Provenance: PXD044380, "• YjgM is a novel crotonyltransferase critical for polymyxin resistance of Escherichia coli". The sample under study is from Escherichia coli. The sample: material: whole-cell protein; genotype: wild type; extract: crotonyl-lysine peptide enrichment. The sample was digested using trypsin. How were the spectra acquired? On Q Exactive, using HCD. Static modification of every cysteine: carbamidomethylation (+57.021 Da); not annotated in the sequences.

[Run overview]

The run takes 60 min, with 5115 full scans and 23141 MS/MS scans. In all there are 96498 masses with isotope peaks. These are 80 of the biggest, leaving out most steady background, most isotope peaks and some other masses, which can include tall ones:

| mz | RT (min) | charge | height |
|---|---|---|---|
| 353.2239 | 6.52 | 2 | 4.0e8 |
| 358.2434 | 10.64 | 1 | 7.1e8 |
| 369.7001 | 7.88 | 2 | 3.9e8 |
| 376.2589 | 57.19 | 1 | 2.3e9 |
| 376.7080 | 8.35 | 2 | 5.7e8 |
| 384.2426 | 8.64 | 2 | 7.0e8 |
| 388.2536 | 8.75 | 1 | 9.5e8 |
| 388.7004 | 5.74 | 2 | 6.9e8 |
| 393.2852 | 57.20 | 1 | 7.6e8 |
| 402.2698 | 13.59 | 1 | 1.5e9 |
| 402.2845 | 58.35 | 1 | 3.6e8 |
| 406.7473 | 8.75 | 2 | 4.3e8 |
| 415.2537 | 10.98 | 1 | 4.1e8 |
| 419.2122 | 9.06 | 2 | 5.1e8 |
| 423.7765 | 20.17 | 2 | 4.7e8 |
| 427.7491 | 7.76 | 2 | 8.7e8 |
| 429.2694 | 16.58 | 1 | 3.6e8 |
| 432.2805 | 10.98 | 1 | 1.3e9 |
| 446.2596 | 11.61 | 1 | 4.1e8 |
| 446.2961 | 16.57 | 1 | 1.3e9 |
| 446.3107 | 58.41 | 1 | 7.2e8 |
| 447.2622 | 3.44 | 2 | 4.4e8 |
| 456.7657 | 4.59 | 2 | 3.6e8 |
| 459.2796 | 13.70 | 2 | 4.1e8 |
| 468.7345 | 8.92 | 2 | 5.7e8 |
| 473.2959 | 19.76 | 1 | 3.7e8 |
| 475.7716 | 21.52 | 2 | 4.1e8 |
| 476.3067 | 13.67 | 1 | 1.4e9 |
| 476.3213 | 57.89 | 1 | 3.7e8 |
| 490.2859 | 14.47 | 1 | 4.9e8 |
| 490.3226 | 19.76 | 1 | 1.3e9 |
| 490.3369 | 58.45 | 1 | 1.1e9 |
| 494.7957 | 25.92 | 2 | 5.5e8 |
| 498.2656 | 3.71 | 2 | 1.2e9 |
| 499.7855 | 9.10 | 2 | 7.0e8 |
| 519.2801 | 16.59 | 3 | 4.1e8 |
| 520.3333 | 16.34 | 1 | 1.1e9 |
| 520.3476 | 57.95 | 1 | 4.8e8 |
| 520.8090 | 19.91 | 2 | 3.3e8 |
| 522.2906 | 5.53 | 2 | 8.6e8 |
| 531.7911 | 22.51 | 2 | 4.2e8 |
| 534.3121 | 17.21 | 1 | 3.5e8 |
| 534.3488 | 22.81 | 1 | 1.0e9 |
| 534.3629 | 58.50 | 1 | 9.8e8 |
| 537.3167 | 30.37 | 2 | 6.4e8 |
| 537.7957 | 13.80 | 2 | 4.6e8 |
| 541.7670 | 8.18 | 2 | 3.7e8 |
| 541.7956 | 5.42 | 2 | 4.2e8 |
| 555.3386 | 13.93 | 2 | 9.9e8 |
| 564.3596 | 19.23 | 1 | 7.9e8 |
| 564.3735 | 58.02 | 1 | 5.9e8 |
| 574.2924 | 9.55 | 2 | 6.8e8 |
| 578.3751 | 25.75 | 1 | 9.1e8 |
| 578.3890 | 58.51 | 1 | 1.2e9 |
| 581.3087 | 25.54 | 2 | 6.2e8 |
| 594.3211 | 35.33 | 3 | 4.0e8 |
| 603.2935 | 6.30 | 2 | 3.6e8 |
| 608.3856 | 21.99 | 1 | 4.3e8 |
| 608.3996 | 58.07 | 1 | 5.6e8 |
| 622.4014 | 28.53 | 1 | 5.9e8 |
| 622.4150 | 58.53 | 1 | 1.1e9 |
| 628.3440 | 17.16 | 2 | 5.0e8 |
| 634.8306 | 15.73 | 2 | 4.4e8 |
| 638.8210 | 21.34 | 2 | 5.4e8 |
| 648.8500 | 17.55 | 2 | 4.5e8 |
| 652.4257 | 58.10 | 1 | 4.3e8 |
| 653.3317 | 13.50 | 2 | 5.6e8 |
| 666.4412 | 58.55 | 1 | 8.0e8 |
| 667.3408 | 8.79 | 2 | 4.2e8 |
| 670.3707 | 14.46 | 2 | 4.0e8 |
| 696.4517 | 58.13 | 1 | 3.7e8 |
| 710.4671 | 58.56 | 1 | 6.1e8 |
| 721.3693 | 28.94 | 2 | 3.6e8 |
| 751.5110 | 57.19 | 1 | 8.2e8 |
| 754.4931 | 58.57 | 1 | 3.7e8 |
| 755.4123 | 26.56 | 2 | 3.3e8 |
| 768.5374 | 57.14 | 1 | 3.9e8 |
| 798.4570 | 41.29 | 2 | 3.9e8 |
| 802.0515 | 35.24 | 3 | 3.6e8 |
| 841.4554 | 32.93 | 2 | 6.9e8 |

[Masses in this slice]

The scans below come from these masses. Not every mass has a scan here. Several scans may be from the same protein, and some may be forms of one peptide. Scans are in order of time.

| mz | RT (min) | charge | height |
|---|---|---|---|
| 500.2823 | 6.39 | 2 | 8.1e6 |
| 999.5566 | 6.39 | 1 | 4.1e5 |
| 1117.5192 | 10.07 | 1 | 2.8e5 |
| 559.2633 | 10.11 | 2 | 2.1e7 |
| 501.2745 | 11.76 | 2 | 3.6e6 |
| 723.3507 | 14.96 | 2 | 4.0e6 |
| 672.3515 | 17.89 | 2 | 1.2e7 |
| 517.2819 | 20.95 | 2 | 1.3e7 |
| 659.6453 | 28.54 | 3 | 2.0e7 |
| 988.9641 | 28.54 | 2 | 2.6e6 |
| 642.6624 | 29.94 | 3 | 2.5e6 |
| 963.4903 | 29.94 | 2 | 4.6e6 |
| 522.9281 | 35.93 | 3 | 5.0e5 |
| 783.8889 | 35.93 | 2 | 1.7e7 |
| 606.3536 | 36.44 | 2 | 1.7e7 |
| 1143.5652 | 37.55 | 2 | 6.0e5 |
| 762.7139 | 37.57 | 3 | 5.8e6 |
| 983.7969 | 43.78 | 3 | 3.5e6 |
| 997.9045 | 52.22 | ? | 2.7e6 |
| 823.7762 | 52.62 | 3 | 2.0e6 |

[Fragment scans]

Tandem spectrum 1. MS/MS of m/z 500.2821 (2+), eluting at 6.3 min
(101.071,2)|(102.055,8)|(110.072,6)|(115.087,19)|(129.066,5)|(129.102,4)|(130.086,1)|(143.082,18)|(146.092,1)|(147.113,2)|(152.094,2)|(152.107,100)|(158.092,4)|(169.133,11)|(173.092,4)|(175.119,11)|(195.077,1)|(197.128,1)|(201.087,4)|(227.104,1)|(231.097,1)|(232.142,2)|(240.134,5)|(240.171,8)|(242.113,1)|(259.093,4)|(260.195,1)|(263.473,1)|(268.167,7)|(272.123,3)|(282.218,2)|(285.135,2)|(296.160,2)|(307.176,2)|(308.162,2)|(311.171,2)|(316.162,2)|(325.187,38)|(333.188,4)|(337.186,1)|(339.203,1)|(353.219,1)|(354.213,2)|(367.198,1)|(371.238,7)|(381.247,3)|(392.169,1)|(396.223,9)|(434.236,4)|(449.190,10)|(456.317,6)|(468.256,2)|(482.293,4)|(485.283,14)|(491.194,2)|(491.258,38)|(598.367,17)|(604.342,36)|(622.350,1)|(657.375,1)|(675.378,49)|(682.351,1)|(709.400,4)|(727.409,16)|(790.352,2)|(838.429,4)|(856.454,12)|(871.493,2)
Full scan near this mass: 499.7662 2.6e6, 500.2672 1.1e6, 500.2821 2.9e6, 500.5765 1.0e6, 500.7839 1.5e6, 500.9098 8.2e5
Best match: GAK[Crotonyl]AIGTTGR 0.99
Source protein: Adenylosuccinate synthetase (purA, P0A7D6)
Fragment matches: 101.071 is a2 | 129.066 is b2 | 158.092 is y1-NH3 | 175.119 is y1 | 232.142 is y2 | 307.176 is b3-H2O | 308.162 is b3-NH3 | 316.162 is y3-NH3 | 325.187 is b3 | 333.188 is y3 | 339.203 is int. AK[Crotonyl]A | 381.247 is int. K[Crotonyl]AI | 396.223 is b4 | 434.236 is y4 | 491.258 is y5 | 604.342 is y6 | 675.378 is y7 | 871.493 is y8

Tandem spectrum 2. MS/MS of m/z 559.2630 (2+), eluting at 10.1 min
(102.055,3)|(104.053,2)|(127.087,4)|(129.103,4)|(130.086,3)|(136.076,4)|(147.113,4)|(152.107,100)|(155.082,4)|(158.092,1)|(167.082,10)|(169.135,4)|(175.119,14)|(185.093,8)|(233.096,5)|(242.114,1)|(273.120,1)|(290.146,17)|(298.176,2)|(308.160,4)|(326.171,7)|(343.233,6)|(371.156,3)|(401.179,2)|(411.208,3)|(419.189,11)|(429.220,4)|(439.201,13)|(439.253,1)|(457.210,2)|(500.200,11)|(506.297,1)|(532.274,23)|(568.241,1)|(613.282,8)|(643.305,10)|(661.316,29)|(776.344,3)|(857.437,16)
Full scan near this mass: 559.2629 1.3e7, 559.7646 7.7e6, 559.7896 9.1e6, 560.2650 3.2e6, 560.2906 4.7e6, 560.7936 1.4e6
Best match: EMK[Crotonyl]ELEDR 0.99
Source protein: Adenylosuccinate synthetase (purA, P0A7D6)
Fragment matches: 102.055 is a1 | 104.053 is immonium M | 158.092 is y1-NH3 | 175.119 is y1 | 233.096 is a2 | 273.120 is y2-NH3 | 290.146 is y2 | 298.176 is int. K[Crotonyl]E-CO | 308.160 is int. K[Crotonyl]E-H2O | 326.171 is int. K[Crotonyl]E | 401.179 is y3-H2O | 419.189 is y3 | 429.220 is y6^2 | 439.201 is b3-H2O | 439.253 is int. K[Crotonyl]EL | 457.210 is b3 | 532.274 is y4 | 568.241 is b4-H2O | 643.305 is y5-H2O | 661.316 is y5 | 857.437 is y6

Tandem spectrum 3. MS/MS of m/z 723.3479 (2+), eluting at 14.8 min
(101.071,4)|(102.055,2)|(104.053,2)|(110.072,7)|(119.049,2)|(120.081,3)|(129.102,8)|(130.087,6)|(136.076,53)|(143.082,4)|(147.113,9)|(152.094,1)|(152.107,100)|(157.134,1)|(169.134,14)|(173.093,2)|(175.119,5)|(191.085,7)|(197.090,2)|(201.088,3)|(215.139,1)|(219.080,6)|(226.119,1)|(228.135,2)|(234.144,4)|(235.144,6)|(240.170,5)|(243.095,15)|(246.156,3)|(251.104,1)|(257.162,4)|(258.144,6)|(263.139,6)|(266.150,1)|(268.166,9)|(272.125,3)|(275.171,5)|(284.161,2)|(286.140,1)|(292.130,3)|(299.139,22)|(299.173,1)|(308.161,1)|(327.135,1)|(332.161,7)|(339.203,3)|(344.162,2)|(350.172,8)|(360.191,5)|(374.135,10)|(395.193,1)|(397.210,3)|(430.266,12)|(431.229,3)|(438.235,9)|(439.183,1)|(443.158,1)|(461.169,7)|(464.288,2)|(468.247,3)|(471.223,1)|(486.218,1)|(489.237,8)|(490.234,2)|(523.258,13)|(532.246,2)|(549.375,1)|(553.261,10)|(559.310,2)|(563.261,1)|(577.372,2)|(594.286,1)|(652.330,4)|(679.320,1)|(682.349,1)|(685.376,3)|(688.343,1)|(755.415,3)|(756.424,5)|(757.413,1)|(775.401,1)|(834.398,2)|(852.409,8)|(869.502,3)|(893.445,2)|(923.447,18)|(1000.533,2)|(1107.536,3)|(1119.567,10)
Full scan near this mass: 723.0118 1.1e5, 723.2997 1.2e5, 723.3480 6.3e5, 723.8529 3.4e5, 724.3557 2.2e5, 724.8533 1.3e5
Best match: YYK[Crotonyl]AEAVDYQK 0.90
Source protein: Adenylosuccinate synthetase (purA, P0A7D6)
Fragment matches: 101.071 is immonium Q | 102.055 is immonium E | 129.102 is y1-H2O | 130.087 is y1-NH3 | 136.076 is immonium Y | 147.113 is y1 | 257.162 is y2-H2O | 258.144 is y2-NH3 | 272.125 is int. AEA | 275.171 is y2 | 286.140 is int. AVD | 299.139 is a2 | 327.135 is b2 | 397.210 is int. K[Crotonyl]AE | 431.229 is int. YK[Crotonyl]A | 438.235 is y3 | 468.247 is int. K[Crotonyl]AEA | 523.258 is b3 | 553.261 is y4 | 594.286 is b4 | 652.330 is y5 | 834.398 is y7-H2O | 852.409 is y7 | 893.445 is b7 | 923.447 is y8 | 1119.567 is y9

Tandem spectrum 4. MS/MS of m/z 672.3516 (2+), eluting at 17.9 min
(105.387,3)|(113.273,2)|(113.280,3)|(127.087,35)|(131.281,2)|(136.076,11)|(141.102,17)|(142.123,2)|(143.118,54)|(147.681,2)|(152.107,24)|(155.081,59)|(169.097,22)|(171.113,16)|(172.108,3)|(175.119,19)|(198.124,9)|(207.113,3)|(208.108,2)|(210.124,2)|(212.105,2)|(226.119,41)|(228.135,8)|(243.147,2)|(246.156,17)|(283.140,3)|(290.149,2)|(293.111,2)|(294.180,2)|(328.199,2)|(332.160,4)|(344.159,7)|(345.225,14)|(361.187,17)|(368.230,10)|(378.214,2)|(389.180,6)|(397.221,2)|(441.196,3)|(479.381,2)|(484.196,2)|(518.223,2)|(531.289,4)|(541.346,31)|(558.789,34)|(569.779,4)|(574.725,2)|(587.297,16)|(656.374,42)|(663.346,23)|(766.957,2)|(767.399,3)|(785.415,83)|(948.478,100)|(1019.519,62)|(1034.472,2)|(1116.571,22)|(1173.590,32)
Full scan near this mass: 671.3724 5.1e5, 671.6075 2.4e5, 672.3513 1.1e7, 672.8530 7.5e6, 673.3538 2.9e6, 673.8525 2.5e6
Best match: GIGPAYEDK[Crotonyl]VAR 0.99
Source protein: Adenylosuccinate synthetase (purA, P0A7D6)
Fragment matches: 127.087 is int. GP-CO | 136.076 is immonium Y | 141.102 is int. PA-CO | 143.118 is a2 | 155.081 is int. GP | 169.097 is int. PA | 171.113 is b2 | 175.119 is y1 | 210.124 is b3-H2O | 226.119 is int. GPA | 228.135 is b3 | 246.156 is y2 | 293.111 is int. YE | 328.199 is y3-NH3 | 332.160 is int. PAY | 345.225 is y3 | 378.214 is b5-H2O | 389.180 is int. GPAY | 441.196 is int. EDK[Crotonyl] | 541.346 is y4 | 558.789 is y9^2 | 587.297 is y10^2 | 656.374 is y5 | 663.346 is parent-H2O^2 | 767.399 is y6-H2O | 785.415 is y6 | 948.478 is y7 | 1019.519 is y8 | 1116.571 is y9 | 1173.590 is y10

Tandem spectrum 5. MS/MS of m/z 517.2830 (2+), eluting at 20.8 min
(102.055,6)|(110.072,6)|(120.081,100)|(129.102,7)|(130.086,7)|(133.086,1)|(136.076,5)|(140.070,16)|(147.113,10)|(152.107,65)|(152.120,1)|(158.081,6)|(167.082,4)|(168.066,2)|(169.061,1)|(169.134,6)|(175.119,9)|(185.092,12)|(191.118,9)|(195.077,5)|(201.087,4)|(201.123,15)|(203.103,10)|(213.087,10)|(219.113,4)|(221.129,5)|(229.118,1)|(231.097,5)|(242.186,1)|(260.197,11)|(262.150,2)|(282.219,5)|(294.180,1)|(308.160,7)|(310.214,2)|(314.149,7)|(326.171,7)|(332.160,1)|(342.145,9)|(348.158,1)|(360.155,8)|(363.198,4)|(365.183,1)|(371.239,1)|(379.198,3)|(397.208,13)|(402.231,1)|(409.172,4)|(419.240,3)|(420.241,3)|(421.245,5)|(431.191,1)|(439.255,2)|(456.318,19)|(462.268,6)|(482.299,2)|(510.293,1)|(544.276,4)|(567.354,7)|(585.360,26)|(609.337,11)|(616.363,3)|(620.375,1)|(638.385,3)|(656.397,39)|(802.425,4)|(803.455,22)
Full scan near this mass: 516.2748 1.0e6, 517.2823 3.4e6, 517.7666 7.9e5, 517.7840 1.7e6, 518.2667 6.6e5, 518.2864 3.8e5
Best match: ETFAEK[Crotonyl]LK 0.99
Source protein: Adenylosuccinate synthetase (purA, P0A7D6)
Fragment matches: 102.055 is a1 | 120.081 is immonium F | 129.102 is y1-H2O | 130.086 is y1-NH3 | 147.113 is y1 | 191.118 is int. FA-CO | 201.087 is int. AE | 203.103 is a2 | 213.087 is b2-H2O | 219.113 is int. FA | 231.097 is b2 | 242.186 is y2-H2O | 260.197 is y2 | 282.219 is int. K[Crotonyl]L-CO | 308.160 is int. EK[Crotonyl]-H2O | 310.214 is int. K[Crotonyl]L | 326.171 is int. EK[Crotonyl] | 348.158 is int. FAE | 360.155 is b3-H2O | 379.198 is int. AEK[Crotonyl]-H2O | 397.208 is int. AEK[Crotonyl] | 421.245 is int. EK[Crotonyl]L-H2O | 431.191 is b4-H2O | 439.255 is int. EK[Crotonyl]L | 456.318 is y3 | 510.293 is int. AEK[Crotonyl]L | 544.276 is int. FAEK[Crotonyl] | 567.354 is y4-H2O | 585.360 is y4 | 638.385 is y5-H2O | 656.397 is y5

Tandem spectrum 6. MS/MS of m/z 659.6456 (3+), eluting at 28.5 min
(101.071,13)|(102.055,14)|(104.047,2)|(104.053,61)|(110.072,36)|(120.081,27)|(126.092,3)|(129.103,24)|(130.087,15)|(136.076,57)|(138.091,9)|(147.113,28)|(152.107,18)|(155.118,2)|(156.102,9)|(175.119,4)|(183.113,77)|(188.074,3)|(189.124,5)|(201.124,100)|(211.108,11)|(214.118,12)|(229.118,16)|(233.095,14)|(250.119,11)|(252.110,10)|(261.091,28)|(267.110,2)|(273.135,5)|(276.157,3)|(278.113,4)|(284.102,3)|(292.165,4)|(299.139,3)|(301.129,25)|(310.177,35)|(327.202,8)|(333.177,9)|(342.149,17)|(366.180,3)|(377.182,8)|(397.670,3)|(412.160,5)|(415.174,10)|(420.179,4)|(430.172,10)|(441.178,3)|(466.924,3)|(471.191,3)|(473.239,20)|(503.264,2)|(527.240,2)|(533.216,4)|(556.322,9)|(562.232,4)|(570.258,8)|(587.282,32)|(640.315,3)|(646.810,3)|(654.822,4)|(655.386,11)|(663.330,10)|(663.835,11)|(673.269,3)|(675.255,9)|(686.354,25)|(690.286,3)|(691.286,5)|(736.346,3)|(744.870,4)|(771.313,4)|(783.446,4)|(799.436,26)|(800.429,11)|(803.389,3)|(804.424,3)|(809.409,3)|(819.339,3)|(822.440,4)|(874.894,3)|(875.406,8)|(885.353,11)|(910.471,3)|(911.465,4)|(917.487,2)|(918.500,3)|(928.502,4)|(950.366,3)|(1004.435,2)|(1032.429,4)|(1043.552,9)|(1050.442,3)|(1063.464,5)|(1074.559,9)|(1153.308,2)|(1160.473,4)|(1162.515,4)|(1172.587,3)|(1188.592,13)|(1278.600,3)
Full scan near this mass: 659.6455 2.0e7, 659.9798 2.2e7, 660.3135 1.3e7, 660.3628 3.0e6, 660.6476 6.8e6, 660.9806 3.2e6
Best match: EVMEYHNFQLVNYYK 0.99
Source protein: Adenylosuccinate synthetase (purA, P0A7D6)
Fragment matches: 101.071 is immonium Q | 102.055 is a1 | 104.053 is immonium M | 110.072 is immonium H | 120.081 is immonium F | 129.103 is y1-H2O | 130.087 is y1-NH3 | 136.076 is immonium Y | 147.113 is y1 | 201.124 is a2 | 211.108 is b2-H2O | 214.118 is int. VN | 229.118 is b2 | 233.095 is int. ME-CO | 250.119 is int. NY-CO | 252.110 is int. HN | 261.091 is int. ME | 273.135 is int. YH-CO | 278.113 is int. NY | 292.165 is y2-H2O | 301.129 is int. YH | 310.177 is y2 | 327.202 is int. LVN | 342.149 is b3-H2O | 377.182 is int. VNY | 412.160 is int. EYH-H2O | 415.174 is int. YHN | 430.172 is int. EYH | 441.178 is int. NYY | 471.191 is b4-H2O | 473.239 is y3 | 503.264 is int. NFQL | 570.258 is y4-NH3 | 587.282 is y4 | 654.822 is y10-NH3^2 | 663.330 is y10^2 | 663.835 is y10^2 isotope | 686.354 is y5 | 736.346 is y11-NH3^2 | 744.870 is y11^2 | 771.313 is b6-H2O | 799.436 is y6 | 874.894 is y13^2 | 885.353 is b7-H2O | 910.471 is y7-NH3 | 1032.429 is b8-H2O | 1050.442 is b8 | 1074.559 is y8 | 1160.473 is b9-H2O | 1188.592 is y9

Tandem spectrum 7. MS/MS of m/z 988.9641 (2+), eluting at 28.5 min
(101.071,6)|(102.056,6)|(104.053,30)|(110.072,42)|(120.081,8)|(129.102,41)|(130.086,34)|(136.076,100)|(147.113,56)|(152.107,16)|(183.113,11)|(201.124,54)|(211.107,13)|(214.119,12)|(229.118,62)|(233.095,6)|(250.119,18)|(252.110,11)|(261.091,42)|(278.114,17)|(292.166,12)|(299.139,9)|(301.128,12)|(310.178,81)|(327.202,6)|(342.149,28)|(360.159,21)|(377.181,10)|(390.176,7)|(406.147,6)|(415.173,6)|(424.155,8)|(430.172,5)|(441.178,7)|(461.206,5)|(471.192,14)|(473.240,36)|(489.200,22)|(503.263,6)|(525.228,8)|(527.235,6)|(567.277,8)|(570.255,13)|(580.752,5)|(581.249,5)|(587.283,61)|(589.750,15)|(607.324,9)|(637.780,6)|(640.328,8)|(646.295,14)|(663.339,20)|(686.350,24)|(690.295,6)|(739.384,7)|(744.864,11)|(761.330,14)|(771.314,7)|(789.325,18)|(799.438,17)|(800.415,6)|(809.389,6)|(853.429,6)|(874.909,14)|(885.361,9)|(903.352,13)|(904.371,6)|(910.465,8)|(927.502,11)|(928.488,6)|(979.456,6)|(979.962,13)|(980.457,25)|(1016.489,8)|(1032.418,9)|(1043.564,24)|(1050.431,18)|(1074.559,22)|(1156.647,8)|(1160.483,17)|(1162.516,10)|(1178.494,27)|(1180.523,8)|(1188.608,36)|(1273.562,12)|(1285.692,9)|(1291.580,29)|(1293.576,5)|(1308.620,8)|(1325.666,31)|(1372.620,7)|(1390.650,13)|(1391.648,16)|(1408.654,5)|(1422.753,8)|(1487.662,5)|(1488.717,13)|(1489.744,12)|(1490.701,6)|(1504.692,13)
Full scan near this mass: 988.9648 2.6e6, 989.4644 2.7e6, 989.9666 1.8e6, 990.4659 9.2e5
Same neutral mass as scan 6, in a different charge state and at about the same time. The peaks in common include that scan's y4, y5, y6, y8, y9, y10^2, y11^2 and y13^2.
Best match: EVMEYHNFQLVNYYK 0.99
Source protein: Adenylosuccinate synthetase (purA, P0A7D6)
Fragment matches: 101.071 is immonium Q | 102.056 is a1 | 104.053 is immonium M | 110.072 is immonium H | 120.081 is immonium F | 129.102 is y1-H2O | 130.086 is y1-NH3 | 136.076 is immonium Y | 147.113 is y1 | 201.124 is a2 | 211.107 is b2-H2O | 214.119 is int. VN | 229.118 is b2 | 233.095 is int. ME-CO | 250.119 is int. NY-CO | 252.110 is int. HN | 261.091 is int. ME | 278.114 is int. NY | 292.166 is y2-H2O | 301.128 is int. YH | 310.178 is y2 | 327.202 is int. LVN | 342.149 is b3-H2O | 360.159 is b3 | 377.181 is int. VNY | 390.176 is int. NFQ | 415.173 is int. YHN | 424.155 is int. MEY | 430.172 is int. EYH | 441.178 is int. NYY | 461.206 is a4 | 471.192 is b4-H2O | 473.240 is y3 | 489.200 is b4 | 503.263 is int. NFQL | 527.235 is int. HNFQ | 570.255 is y4-NH3 | 580.752 is b9-H2O^2 | 581.249 is b9-H2O^2 isotope | 587.283 is y4 | 589.750 is b9^2 | 637.780 is b10-NH3^2 | 646.295 is b10^2 | 663.339 is y10^2 | 686.350 is y5 | 744.864 is y11^2 | 761.330 is a6 | 771.314 is b6-H2O | 789.325 is b6 | 799.438 is y6 | 809.389 is y12^2 | 874.909 is y13^2 | 885.361 is b7-H2O | 910.465 is y7-NH3 | 927.502 is y7 | 979.962 is parent-H2O^2 | 980.457 is parent-NH3^2 | 1032.418 is b8-H2O | 1050.431 is b8 | 1074.559 is y8 | 1160.483 is b9-H2O | 1178.494 is b9 | 1188.608 is y9 | 1273.562 is b10-H2O | 1291.580 is b10 | 1325.666 is y10 | 1390.650 is b11 | 1391.648 is b11 isotope | 1487.662 is b12-NH3 | 1488.717 is y11 | 1504.692 is b12

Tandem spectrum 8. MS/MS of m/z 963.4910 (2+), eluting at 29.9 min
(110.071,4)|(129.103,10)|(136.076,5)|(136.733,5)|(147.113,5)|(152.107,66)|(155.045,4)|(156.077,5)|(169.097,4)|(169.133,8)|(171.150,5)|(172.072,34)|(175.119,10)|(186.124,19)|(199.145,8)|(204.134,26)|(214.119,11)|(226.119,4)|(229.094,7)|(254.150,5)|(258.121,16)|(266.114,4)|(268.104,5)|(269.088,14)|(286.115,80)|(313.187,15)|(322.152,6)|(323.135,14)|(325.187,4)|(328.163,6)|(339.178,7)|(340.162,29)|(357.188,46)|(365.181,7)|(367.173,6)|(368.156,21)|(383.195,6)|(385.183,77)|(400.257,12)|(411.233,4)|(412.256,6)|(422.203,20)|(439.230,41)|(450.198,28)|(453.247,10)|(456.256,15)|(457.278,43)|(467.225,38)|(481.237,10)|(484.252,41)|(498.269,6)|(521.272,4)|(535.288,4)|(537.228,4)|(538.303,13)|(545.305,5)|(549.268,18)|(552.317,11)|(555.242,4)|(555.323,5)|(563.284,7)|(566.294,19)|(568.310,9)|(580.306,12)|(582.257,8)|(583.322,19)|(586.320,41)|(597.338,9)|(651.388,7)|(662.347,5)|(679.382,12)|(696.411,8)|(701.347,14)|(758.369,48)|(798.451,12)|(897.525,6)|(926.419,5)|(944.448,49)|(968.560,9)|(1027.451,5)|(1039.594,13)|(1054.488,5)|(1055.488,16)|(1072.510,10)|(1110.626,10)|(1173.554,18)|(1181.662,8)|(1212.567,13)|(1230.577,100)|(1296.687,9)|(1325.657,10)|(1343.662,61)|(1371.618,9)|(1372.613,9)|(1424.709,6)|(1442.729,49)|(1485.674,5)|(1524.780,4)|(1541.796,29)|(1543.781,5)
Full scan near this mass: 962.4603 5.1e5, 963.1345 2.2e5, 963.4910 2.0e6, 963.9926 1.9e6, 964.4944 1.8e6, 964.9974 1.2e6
Best match: GNNVVVLGTQWGDEGK[Crotonyl]GK 0.99
Source protein: Adenylosuccinate synthetase (purA, P0A7D6)
Fragment matches: 129.103 is y1-H2O | 147.113 is y1 | 155.045 is b2-NH3 | 171.150 is int. VV-CO | 172.072 is b2 | 186.124 is y2-H2O | 199.145 is int. VV | 204.134 is y2 | 214.119 is int. NV | 229.094 is int. NN | 254.150 is int. GK[Crotonyl] | 258.121 is a3 | 268.104 is b3-H2O | 269.088 is b3-NH3 | 286.115 is b3 | 313.187 is int. NVV | 328.163 is int. NNV | 357.188 is a4 | 365.181 is int. EGK[Crotonyl]-H2O | 367.173 is b4-H2O | 368.156 is b4-NH3 | 383.195 is int. EGK[Crotonyl] | 385.183 is b4 | 400.257 is y3 | 412.256 is int. NVVV | 456.256 is a5 | 457.278 is y4 | 467.225 is b5-NH3 | 484.252 is b5 | 555.323 is a6 | 566.294 is b6-NH3 | 568.310 is y5-H2O | 583.322 is b6 | 586.320 is y5 | 679.382 is b7-NH3 | 696.411 is b7 | 701.347 is y6 | 758.369 is y7 | 944.448 is y8 | 1054.488 is y9-H2O | 1055.488 is y9-NH3 | 1072.510 is y9 | 1173.554 is y10 | 1212.567 is y11-H2O | 1230.577 is y11 | 1325.657 is y12-H2O | 1343.662 is y12 | 1424.709 is y13-H2O | 1442.729 is y13 | 1524.780 is y14-NH3 | 1541.796 is y14

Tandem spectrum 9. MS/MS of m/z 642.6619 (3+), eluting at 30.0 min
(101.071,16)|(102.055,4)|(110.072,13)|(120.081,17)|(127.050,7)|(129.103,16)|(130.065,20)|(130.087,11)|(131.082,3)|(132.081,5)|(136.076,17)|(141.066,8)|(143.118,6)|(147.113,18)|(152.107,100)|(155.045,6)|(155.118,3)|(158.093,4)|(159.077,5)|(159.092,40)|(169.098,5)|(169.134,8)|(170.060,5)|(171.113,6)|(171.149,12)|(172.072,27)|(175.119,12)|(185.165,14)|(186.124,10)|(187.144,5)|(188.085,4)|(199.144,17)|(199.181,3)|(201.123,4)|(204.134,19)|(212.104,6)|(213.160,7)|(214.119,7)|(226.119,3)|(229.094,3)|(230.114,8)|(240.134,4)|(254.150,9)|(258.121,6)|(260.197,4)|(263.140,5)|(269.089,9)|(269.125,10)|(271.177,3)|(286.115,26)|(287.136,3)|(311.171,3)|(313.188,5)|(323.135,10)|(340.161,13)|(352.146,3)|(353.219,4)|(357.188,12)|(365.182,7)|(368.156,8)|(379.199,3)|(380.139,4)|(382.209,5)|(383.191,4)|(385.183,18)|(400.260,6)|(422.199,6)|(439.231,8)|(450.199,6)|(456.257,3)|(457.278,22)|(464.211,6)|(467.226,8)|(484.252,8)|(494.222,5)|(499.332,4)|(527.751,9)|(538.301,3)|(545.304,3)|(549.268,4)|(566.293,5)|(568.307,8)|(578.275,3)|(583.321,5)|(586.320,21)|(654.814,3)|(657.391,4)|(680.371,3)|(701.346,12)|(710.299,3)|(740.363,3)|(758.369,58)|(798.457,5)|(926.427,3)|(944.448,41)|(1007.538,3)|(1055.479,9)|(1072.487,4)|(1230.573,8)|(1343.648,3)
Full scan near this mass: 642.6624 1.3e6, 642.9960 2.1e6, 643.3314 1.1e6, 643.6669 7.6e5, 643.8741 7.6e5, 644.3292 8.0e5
Same neutral mass as scan 8, in a different charge state and at about the same time. Recurring here: scan 8's y2, y3, y4, y5, y6, y7, y8 and y11.
Best match: GNNVVVLGTQWGDEGK[Crotonyl]GK 0.99
Source protein: Adenylosuccinate synthetase (purA, P0A7D6)
Fragment matches: 101.071 is immonium Q | 102.055 is immonium E | 129.103 is y1-H2O | 130.087 is y1-NH3 | 131.082 is int. GT-CO | 141.066 is int. GT-H2O | 143.118 is int. LG-CO | 147.113 is y1 | 155.045 is b2-NH3 | 159.077 is int. GT | 159.092 is immonium W | 171.113 is int. LG | 171.149 is int. VV-CO | 172.072 is b2 | 185.165 is int. VL-CO | 186.124 is y2-H2O | 199.144 is int. VV | 204.134 is y2 | 212.104 is int. TQ-H2O | 213.160 is int. VL | 214.119 is int. NV | 229.094 is int. NN | 230.114 is int. TQ | 254.150 is int. GK[Crotonyl] | 258.121 is a3 | 269.089 is b3-NH3 | 269.125 is int. GTQ-H2O | 286.115 is b3 | 287.136 is int. GTQ | 311.171 is int. GK[Crotonyl]G | 313.188 is int. NVV | 357.188 is a4 | 365.182 is int. EGK[Crotonyl]-H2O | 368.156 is b4-NH3 | 383.191 is int. EGK[Crotonyl] | 385.183 is b4 | 400.260 is y3 | 456.257 is a5 | 457.278 is y4 | 464.211 is y8-NH3^2 | 467.226 is b5-NH3 | 484.252 is b5 | 527.751 is y9-H2O^2 | 566.293 is b6-NH3 | 568.307 is y5-H2O | 578.275 is y10-H2O^2 | 583.321 is b6 | 586.320 is y5 | 701.346 is y6 | 740.363 is y7-H2O | 758.369 is y7 | 944.448 is y8 | 1055.479 is y9-NH3 | 1230.573 is y11

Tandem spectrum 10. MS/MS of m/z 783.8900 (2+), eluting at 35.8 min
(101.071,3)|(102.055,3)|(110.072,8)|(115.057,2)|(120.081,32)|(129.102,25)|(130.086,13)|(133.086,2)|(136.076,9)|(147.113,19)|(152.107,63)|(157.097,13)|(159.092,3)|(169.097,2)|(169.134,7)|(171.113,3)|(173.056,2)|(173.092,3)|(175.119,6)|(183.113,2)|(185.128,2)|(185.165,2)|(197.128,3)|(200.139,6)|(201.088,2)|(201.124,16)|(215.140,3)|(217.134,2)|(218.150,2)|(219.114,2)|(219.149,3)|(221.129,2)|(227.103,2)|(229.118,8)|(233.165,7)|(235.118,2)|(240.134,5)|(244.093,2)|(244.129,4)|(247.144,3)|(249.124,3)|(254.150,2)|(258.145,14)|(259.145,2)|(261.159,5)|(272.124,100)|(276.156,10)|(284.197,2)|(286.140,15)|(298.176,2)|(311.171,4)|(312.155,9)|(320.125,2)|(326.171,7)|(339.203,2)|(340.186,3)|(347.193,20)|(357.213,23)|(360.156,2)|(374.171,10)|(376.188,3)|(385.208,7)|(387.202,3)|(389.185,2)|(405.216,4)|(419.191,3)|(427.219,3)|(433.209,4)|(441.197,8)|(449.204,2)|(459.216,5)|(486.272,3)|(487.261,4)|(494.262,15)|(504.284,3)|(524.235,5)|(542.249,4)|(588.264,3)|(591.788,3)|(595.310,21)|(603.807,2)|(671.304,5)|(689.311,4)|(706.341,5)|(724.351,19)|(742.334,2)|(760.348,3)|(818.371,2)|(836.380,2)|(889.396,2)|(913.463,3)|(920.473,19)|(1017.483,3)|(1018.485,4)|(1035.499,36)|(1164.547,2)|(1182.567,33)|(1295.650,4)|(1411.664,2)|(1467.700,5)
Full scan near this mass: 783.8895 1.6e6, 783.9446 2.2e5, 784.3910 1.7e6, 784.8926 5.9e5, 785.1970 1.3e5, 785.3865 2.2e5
Best match: VGDLFDK[Crotonyl]ETFAEK 0.99
Source protein: Adenylosuccinate synthetase (purA, P0A7D6)
Fragment matches: 102.055 is immonium E | 120.081 is immonium F | 129.102 is a2 | 130.086 is y1-NH3 | 147.113 is y1 | 157.097 is b2 | 173.056 is int. GD | 173.092 is int. AE-CO | 201.088 is int. AE | 201.124 is int. DL-CO | 219.114 is int. FA | 221.129 is int. TF-CO | 229.118 is int. DL | 233.165 is int. LF-CO | 244.129 is a3 | 249.124 is int. TF | 258.145 is y2-H2O | 261.159 is int. LF | 272.124 is b3 | 276.156 is y2 | 286.140 is int. GDL | 298.176 is int. K[Crotonyl]E-CO | 312.155 is int. DK[Crotonyl] | 326.171 is int. K[Crotonyl]E | 347.193 is y3 | 357.213 is a4 | 376.188 is int. DLF | 385.208 is b4 | 427.219 is int. K[Crotonyl]ET | 433.209 is int. GDLF | 441.197 is int. DK[Crotonyl]E | 449.204 is int. ETFA | 494.262 is y4 | 542.249 is int. DK[Crotonyl]ET | 588.264 is int. FDK[Crotonyl]E | 591.788 is y9^2 | 595.310 is y5 | 706.341 is y6-H2O | 724.351 is y6 | 920.473 is y7 | 1017.483 is y8-H2O | 1035.499 is y8 | 1164.547 is y9-H2O | 1182.567 is y9 | 1295.650 is y10 | 1467.700 is y12

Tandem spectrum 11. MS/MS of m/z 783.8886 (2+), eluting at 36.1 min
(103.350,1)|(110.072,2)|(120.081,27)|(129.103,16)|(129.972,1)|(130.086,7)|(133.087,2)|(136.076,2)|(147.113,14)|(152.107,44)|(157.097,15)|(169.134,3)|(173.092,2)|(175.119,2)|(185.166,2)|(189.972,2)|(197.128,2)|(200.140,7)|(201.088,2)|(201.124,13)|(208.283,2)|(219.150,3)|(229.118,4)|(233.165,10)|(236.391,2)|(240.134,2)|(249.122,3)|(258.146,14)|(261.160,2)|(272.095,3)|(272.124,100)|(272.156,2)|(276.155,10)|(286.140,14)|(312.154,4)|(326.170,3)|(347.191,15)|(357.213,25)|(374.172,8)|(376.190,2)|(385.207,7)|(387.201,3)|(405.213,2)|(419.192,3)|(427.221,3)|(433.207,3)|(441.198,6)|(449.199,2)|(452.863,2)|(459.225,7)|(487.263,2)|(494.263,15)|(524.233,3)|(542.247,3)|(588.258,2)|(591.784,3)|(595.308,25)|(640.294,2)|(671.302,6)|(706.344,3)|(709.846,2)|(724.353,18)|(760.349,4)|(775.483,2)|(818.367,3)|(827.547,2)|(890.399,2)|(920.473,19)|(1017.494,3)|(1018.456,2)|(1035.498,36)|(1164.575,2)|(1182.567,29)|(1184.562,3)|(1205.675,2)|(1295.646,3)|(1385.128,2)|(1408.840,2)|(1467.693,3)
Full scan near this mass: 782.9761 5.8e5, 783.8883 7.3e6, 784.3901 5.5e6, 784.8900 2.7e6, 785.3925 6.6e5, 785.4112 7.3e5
Same precursor as scan 10 and at about the same time. The peaks in common include scan 10's y5, y6, y7, y8, y9, y9^2, y10 and y12.
Best match: VGDLFDK[Crotonyl]ETFAEK 0.99
Source protein: Adenylosuccinate synthetase (purA, P0A7D6)
Fragment matches: 120.081 is immonium F | 129.103 is a2 | 130.086 is y1-NH3 | 147.113 is y1 | 157.097 is b2 | 173.092 is int. AE-CO | 201.088 is int. AE | 201.124 is int. DL-CO | 229.118 is int. DL | 233.165 is int. LF-CO | 249.122 is int. TF | 258.146 is y2-H2O | 261.160 is int. LF | 272.124 is b3 | 276.155 is y2 | 286.140 is int. GDL | 312.154 is int. DK[Crotonyl] | 326.170 is int. K[Crotonyl]E | 347.191 is y3 | 357.213 is a4 | 385.207 is b4 | 427.221 is int. K[Crotonyl]ET | 433.207 is int. GDLF | 441.198 is int. DK[Crotonyl]E | 459.225 is int. FDK[Crotonyl] | 494.263 is y4 | 542.247 is int. DK[Crotonyl]ET | 591.784 is y9^2 | 595.308 is y5 | 706.344 is y6-H2O | 724.353 is y6 | 920.473 is y7 | 1017.494 is y8-H2O | 1035.498 is y8 | 1182.567 is y9 | 1295.646 is y10 | 1467.693 is y12

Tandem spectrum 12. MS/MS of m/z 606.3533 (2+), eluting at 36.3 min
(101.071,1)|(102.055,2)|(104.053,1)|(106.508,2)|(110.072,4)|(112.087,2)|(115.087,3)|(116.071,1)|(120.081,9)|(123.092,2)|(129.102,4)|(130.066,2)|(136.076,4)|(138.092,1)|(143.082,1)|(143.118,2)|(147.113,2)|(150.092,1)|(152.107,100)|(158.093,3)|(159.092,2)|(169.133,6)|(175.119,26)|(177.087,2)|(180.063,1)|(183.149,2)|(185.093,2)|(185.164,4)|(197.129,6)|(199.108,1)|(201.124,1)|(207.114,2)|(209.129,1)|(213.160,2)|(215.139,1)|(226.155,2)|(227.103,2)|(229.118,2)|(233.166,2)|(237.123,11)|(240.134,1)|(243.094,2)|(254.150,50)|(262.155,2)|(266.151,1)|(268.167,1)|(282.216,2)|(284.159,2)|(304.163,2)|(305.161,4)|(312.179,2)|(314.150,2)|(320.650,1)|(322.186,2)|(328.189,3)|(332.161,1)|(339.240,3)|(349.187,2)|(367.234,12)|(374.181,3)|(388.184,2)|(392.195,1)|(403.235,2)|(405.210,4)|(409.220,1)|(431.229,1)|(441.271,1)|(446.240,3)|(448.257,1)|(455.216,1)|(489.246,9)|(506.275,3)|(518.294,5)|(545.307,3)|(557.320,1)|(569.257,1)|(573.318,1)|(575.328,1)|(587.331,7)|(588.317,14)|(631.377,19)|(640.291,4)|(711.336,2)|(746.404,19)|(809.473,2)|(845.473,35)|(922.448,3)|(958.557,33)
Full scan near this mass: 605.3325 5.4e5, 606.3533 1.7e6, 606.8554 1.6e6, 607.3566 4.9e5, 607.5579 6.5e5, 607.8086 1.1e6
Best match: GK[Crotonyl]IVDLLTER 0.99
Source protein: Adenylosuccinate synthetase (purA, P0A7D6)
Fragment matches: 102.055 is immonium E | 112.087 is immonium R-NH3 | 158.093 is y1-NH3 | 175.119 is y1 | 185.164 is int. IV-CO | 197.129 is int. LT-H2O | 201.124 is int. DL-CO | 213.160 is int. IV | 215.139 is int. LT | 226.155 is a2 | 229.118 is int. DL | 237.123 is b2-NH3 | 254.150 is b2 | 304.163 is y2 | 328.189 is int. IVD | 339.240 is a3 | 367.234 is b3 | 388.184 is y3-NH3 | 405.210 is y3 | 441.271 is int. IVDL | 518.294 is y4 | 631.377 is y5 | 746.404 is y6 | 845.473 is y7 | 958.557 is y8

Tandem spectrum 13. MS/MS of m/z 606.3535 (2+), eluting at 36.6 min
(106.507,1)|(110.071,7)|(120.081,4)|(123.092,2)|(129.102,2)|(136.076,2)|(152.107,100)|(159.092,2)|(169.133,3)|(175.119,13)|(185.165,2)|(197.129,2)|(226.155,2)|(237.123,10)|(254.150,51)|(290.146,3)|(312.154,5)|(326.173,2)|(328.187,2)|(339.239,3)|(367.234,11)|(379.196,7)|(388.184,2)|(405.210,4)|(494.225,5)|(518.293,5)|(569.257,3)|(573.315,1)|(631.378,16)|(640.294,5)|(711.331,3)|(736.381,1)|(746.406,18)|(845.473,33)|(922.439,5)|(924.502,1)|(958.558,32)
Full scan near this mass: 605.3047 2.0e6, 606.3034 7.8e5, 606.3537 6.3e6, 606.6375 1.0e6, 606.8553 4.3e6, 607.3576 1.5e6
The same precursor as scan 12 and at about the same time. The peaks in common include scan 12's b3, y1, y3, y4, y5, y6, y7 and y8.
Best match: GK[Crotonyl]IVDLLTER 0.99
Source protein: Adenylosuccinate synthetase (purA, P0A7D6)
Fragment matches: 175.119 is y1 | 226.155 is a2 | 237.123 is b2-NH3 | 254.150 is b2 | 328.187 is int. IVD | 339.239 is a3 | 367.234 is b3 | 388.184 is y3-NH3 | 405.210 is y3 | 518.293 is y4 | 631.378 is y5 | 746.406 is y6 | 845.473 is y7 | 958.558 is y8

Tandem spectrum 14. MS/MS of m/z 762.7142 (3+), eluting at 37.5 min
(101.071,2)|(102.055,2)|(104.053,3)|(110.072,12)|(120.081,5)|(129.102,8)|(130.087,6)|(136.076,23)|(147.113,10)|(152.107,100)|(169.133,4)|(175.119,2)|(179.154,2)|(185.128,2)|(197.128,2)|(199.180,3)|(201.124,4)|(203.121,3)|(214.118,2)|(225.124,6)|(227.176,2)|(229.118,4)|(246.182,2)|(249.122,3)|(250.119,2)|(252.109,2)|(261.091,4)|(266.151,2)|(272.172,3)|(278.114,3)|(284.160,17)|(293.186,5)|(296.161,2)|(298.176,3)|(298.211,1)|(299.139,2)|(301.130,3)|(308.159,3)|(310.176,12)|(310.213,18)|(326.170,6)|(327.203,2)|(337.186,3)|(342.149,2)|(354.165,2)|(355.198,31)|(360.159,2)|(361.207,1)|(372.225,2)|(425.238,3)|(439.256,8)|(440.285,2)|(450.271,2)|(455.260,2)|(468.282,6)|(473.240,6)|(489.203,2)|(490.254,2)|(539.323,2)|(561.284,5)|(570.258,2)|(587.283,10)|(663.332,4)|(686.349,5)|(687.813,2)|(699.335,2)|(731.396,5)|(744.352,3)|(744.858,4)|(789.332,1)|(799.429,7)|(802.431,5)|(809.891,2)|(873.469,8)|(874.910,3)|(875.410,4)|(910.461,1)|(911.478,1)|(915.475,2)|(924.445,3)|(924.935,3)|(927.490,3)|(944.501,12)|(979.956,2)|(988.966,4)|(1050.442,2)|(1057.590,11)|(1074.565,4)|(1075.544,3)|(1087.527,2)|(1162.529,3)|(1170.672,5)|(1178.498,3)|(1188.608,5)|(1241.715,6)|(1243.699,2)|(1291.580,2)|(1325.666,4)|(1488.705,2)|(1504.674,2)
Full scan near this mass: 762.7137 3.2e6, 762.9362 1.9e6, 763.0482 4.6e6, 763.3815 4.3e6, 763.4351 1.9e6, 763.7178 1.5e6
Against scan 6, this peptide measures about 309.21 Da heavier. Shared peaks include scan 6's y4, y5, y6, y8, y9, y10^2, y11^2 and y13^2.
Best match: LK[Crotonyl]EVMEYHNFQLVNYYK 0.99
Source protein: Adenylosuccinate synthetase (purA, P0A7D6)
Fragment matches: 101.071 is immonium Q | 102.055 is immonium E | 104.053 is immonium M | 110.072 is immonium H | 120.081 is immonium F | 129.102 is y1-H2O | 130.087 is y1-NH3 | 136.076 is immonium Y | 147.113 is y1 | 293.186 is b2-NH3 | 310.176 is y2 | 310.213 is b2 | 327.203 is int. LVN | 342.149 is int. EVM-H2O | 360.159 is int. EVM | 425.238 is int. K[Crotonyl]EV | 439.256 is b3 | 455.260 is int. QLVN | 473.240 is y3 | 489.203 is int. EVME | 570.258 is y4-NH3 | 587.283 is y4 | 663.332 is y10^2 | 686.349 is y5 | 744.352 is b11^2 | 744.858 is y11^2 | 799.429 is y6 | 874.910 is y13^2 | 875.410 is y13^2 isotope | 910.461 is y7-NH3 | 924.445 is y14^2 | 927.490 is y7 | 979.956 is y15-H2O^2 | 988.966 is b15^2 | 1074.565 is y8 | 1188.608 is y9 | 1325.666 is y10 | 1488.705 is y11

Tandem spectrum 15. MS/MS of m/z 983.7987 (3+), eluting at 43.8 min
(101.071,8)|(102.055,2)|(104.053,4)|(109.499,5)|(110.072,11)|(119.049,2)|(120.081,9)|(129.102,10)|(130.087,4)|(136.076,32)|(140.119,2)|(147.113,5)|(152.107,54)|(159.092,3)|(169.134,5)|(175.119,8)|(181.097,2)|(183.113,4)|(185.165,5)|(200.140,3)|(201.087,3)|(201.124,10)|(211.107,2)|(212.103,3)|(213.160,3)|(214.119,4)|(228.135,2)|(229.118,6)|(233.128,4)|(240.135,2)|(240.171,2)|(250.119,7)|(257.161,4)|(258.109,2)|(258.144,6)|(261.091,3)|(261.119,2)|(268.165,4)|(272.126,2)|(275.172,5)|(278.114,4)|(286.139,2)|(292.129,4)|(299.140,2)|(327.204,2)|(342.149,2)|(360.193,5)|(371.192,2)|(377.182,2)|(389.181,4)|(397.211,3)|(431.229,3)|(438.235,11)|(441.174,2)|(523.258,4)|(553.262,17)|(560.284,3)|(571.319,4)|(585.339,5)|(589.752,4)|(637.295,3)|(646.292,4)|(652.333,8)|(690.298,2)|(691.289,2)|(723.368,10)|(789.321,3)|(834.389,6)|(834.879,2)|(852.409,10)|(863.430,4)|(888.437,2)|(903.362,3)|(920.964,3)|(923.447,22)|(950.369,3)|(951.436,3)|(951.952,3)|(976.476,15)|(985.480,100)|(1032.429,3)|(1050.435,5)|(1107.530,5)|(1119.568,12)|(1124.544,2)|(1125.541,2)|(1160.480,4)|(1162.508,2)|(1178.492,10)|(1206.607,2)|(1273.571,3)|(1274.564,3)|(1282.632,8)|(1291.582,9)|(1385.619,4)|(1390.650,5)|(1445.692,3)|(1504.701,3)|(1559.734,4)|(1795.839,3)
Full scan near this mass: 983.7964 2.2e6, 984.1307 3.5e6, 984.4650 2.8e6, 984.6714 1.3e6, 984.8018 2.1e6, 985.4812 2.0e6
Compared with scan 3, this peptide measures about 1503.69 Da heavier. Recurring here: that scan's y1, y2, y3, y4, y5, y7, y8 and y9.
Best match: EVMEYHNFQLVNYYK[Crotonyl]AEAVDYQK 0.99
Source protein: Adenylosuccinate synthetase (purA, P0A7D6)
Fragment matches: 101.071 is immonium Q | 102.055 is a1 | 104.053 is immonium M | 110.072 is immonium H | 120.081 is immonium F | 129.102 is y1-H2O | 130.087 is y1-NH3 | 136.076 is immonium Y | 147.113 is y1 | 185.165 is int. LV-CO | 201.087 is int. AE | 201.124 is a2 | 211.107 is b2-H2O | 213.160 is int. LV | 214.119 is int. VN | 229.118 is b2 | 240.171 is int. K[Crotonyl]A-CO | 250.119 is int. NY-CO | 257.161 is y2-H2O | 258.144 is y2-NH3 | 261.091 is int. ME | 268.165 is int. K[Crotonyl]A | 272.126 is int. AEA | 275.172 is y2 | 278.114 is int. NY | 286.139 is int. AVD | 292.129 is int. YQ | 327.204 is int. LVN | 342.149 is b3-H2O | 360.193 is int. YK[Crotonyl] | 371.192 is int. AEAV | 377.182 is int. VNY | 397.211 is int. K[Crotonyl]AE | 431.229 is int. YK[Crotonyl]A | 438.235 is y3 | 441.174 is int. NYY | 523.258 is int. YYK[Crotonyl] | 553.262 is y4 | 560.284 is y9^2 | 589.752 is b9^2 | 637.295 is b10-H2O^2 | 646.292 is b10^2 | 652.333 is y5 | 723.368 is y6 | 789.321 is b6 | 834.389 is b13^2 | 852.409 is y7 | 903.362 is b7 | 923.447 is y8 | 1032.429 is b8-H2O | 1050.435 is b8 | 1119.568 is y9 | 1160.480 is b9-H2O | 1178.492 is b9 | 1273.571 is b10-H2O | 1274.564 is b10-NH3 | 1282.632 is y10 | 1291.582 is b10 | 1390.650 is b11 | 1445.692 is y11 | 1504.701 is b12 | 1559.734 is y12

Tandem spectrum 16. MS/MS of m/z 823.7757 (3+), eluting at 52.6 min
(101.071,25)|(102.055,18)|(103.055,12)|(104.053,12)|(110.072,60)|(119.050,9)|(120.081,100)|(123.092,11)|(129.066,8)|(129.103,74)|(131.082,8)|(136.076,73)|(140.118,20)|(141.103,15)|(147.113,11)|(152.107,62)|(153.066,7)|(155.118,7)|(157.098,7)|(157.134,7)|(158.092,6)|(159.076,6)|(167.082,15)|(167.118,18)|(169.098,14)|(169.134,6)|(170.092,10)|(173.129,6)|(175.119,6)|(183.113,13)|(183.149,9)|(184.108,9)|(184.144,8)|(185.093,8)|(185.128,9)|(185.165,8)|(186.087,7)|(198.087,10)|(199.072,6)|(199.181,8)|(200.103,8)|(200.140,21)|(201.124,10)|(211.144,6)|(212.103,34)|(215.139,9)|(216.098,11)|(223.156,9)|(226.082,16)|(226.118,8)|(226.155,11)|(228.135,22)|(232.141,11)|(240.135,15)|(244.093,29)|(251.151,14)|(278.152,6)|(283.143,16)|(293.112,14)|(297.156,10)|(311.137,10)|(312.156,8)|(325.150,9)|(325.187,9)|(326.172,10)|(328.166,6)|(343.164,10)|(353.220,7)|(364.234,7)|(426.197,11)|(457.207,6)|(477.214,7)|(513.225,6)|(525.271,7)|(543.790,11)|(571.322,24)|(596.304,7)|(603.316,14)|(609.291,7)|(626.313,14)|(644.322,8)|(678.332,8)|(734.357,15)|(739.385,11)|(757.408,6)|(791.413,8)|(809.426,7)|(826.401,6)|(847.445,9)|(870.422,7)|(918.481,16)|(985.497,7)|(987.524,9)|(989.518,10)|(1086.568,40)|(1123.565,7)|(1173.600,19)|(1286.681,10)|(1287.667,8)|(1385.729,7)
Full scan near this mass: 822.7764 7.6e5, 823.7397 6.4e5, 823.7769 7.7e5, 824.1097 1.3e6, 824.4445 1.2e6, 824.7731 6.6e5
Best match: ENVTSIIGNGVVLSPAALMK[Crotonyl]EMK 0.99
Source protein: Adenylosuccinate synthetase (purA, P0A7D6)
Fragment matches: 102.055 is a1 | 104.053 is immonium M | 129.103 is y1-H2O | 147.113 is y1 | 216.098 is a2 | 226.082 is b2-H2O | 240.135 is int. PAA | 244.093 is b2 | 278.152 is y2 | 325.150 is b3-H2O | 343.164 is b3 | 353.220 is int. PAAL | 426.197 is b4-H2O | 513.225 is b5-H2O | 543.790 is y9^2 | 603.316 is y4 | 626.313 is b6-H2O | 644.322 is b6 | 734.357 is y5 | 757.408 is b7 | 847.445 is y6 | 918.481 is y7 | 985.497 is b10 | 989.518 is y8 | 1086.568 is y9 | 1173.600 is y10 | 1286.681 is y11

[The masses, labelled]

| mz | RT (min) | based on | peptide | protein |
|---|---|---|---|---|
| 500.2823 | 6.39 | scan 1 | GAK[Crotonyl]AIGTTGR | purA |
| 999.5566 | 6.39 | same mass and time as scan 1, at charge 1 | GAK[Crotonyl]AIGTTGR | purA |
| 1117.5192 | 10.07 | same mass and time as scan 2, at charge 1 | EMK[Crotonyl]ELEDR | purA |
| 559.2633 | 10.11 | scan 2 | EMK[Crotonyl]ELEDR | purA |
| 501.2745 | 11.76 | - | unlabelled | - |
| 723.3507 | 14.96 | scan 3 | YYK[Crotonyl]AEAVDYQK | purA |
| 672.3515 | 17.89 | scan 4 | GIGPAYEDK[Crotonyl]VAR | purA |
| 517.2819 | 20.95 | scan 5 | ETFAEK[Crotonyl]LK | purA |
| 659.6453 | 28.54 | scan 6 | EVMEYHNFQLVNYYK | purA |
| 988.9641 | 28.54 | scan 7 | EVMEYHNFQLVNYYK | purA |
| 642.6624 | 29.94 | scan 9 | GNNVVVLGTQWGDEGK[Crotonyl]GK | purA |
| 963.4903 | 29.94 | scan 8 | GNNVVVLGTQWGDEGK[Crotonyl]GK | purA |
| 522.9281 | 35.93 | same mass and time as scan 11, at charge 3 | VGDLFDK[Crotonyl]ETFAEK | purA |
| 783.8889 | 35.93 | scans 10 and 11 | VGDLFDK[Crotonyl]ETFAEK | purA |
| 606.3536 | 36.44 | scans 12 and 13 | GK[Crotonyl]IVDLLTER | purA |
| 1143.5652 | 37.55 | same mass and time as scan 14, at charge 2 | LK[Crotonyl]EVMEYHNFQLVNYYK | purA |
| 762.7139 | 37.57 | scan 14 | LK[Crotonyl]EVMEYHNFQLVNYYK | purA |
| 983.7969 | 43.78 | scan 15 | EVMEYHNFQLVNYYK[Crotonyl]AEAVDYQK | purA |
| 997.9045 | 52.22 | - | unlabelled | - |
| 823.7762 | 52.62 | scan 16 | ENVTSIIGNGVVLSPAALMK[Crotonyl]EMK | purA |

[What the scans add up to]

- Scans 1, 2, 3, 4, 5, 6, 7, 8, 9, 10, 11, 12, 13, 14, 15 and 16: 12 peptides of Adenylosuccinate synthetase (purA, P0A7D6). These scans cover residues 2-27, 63-90, 123-144 and 149-186 of its 432 residues.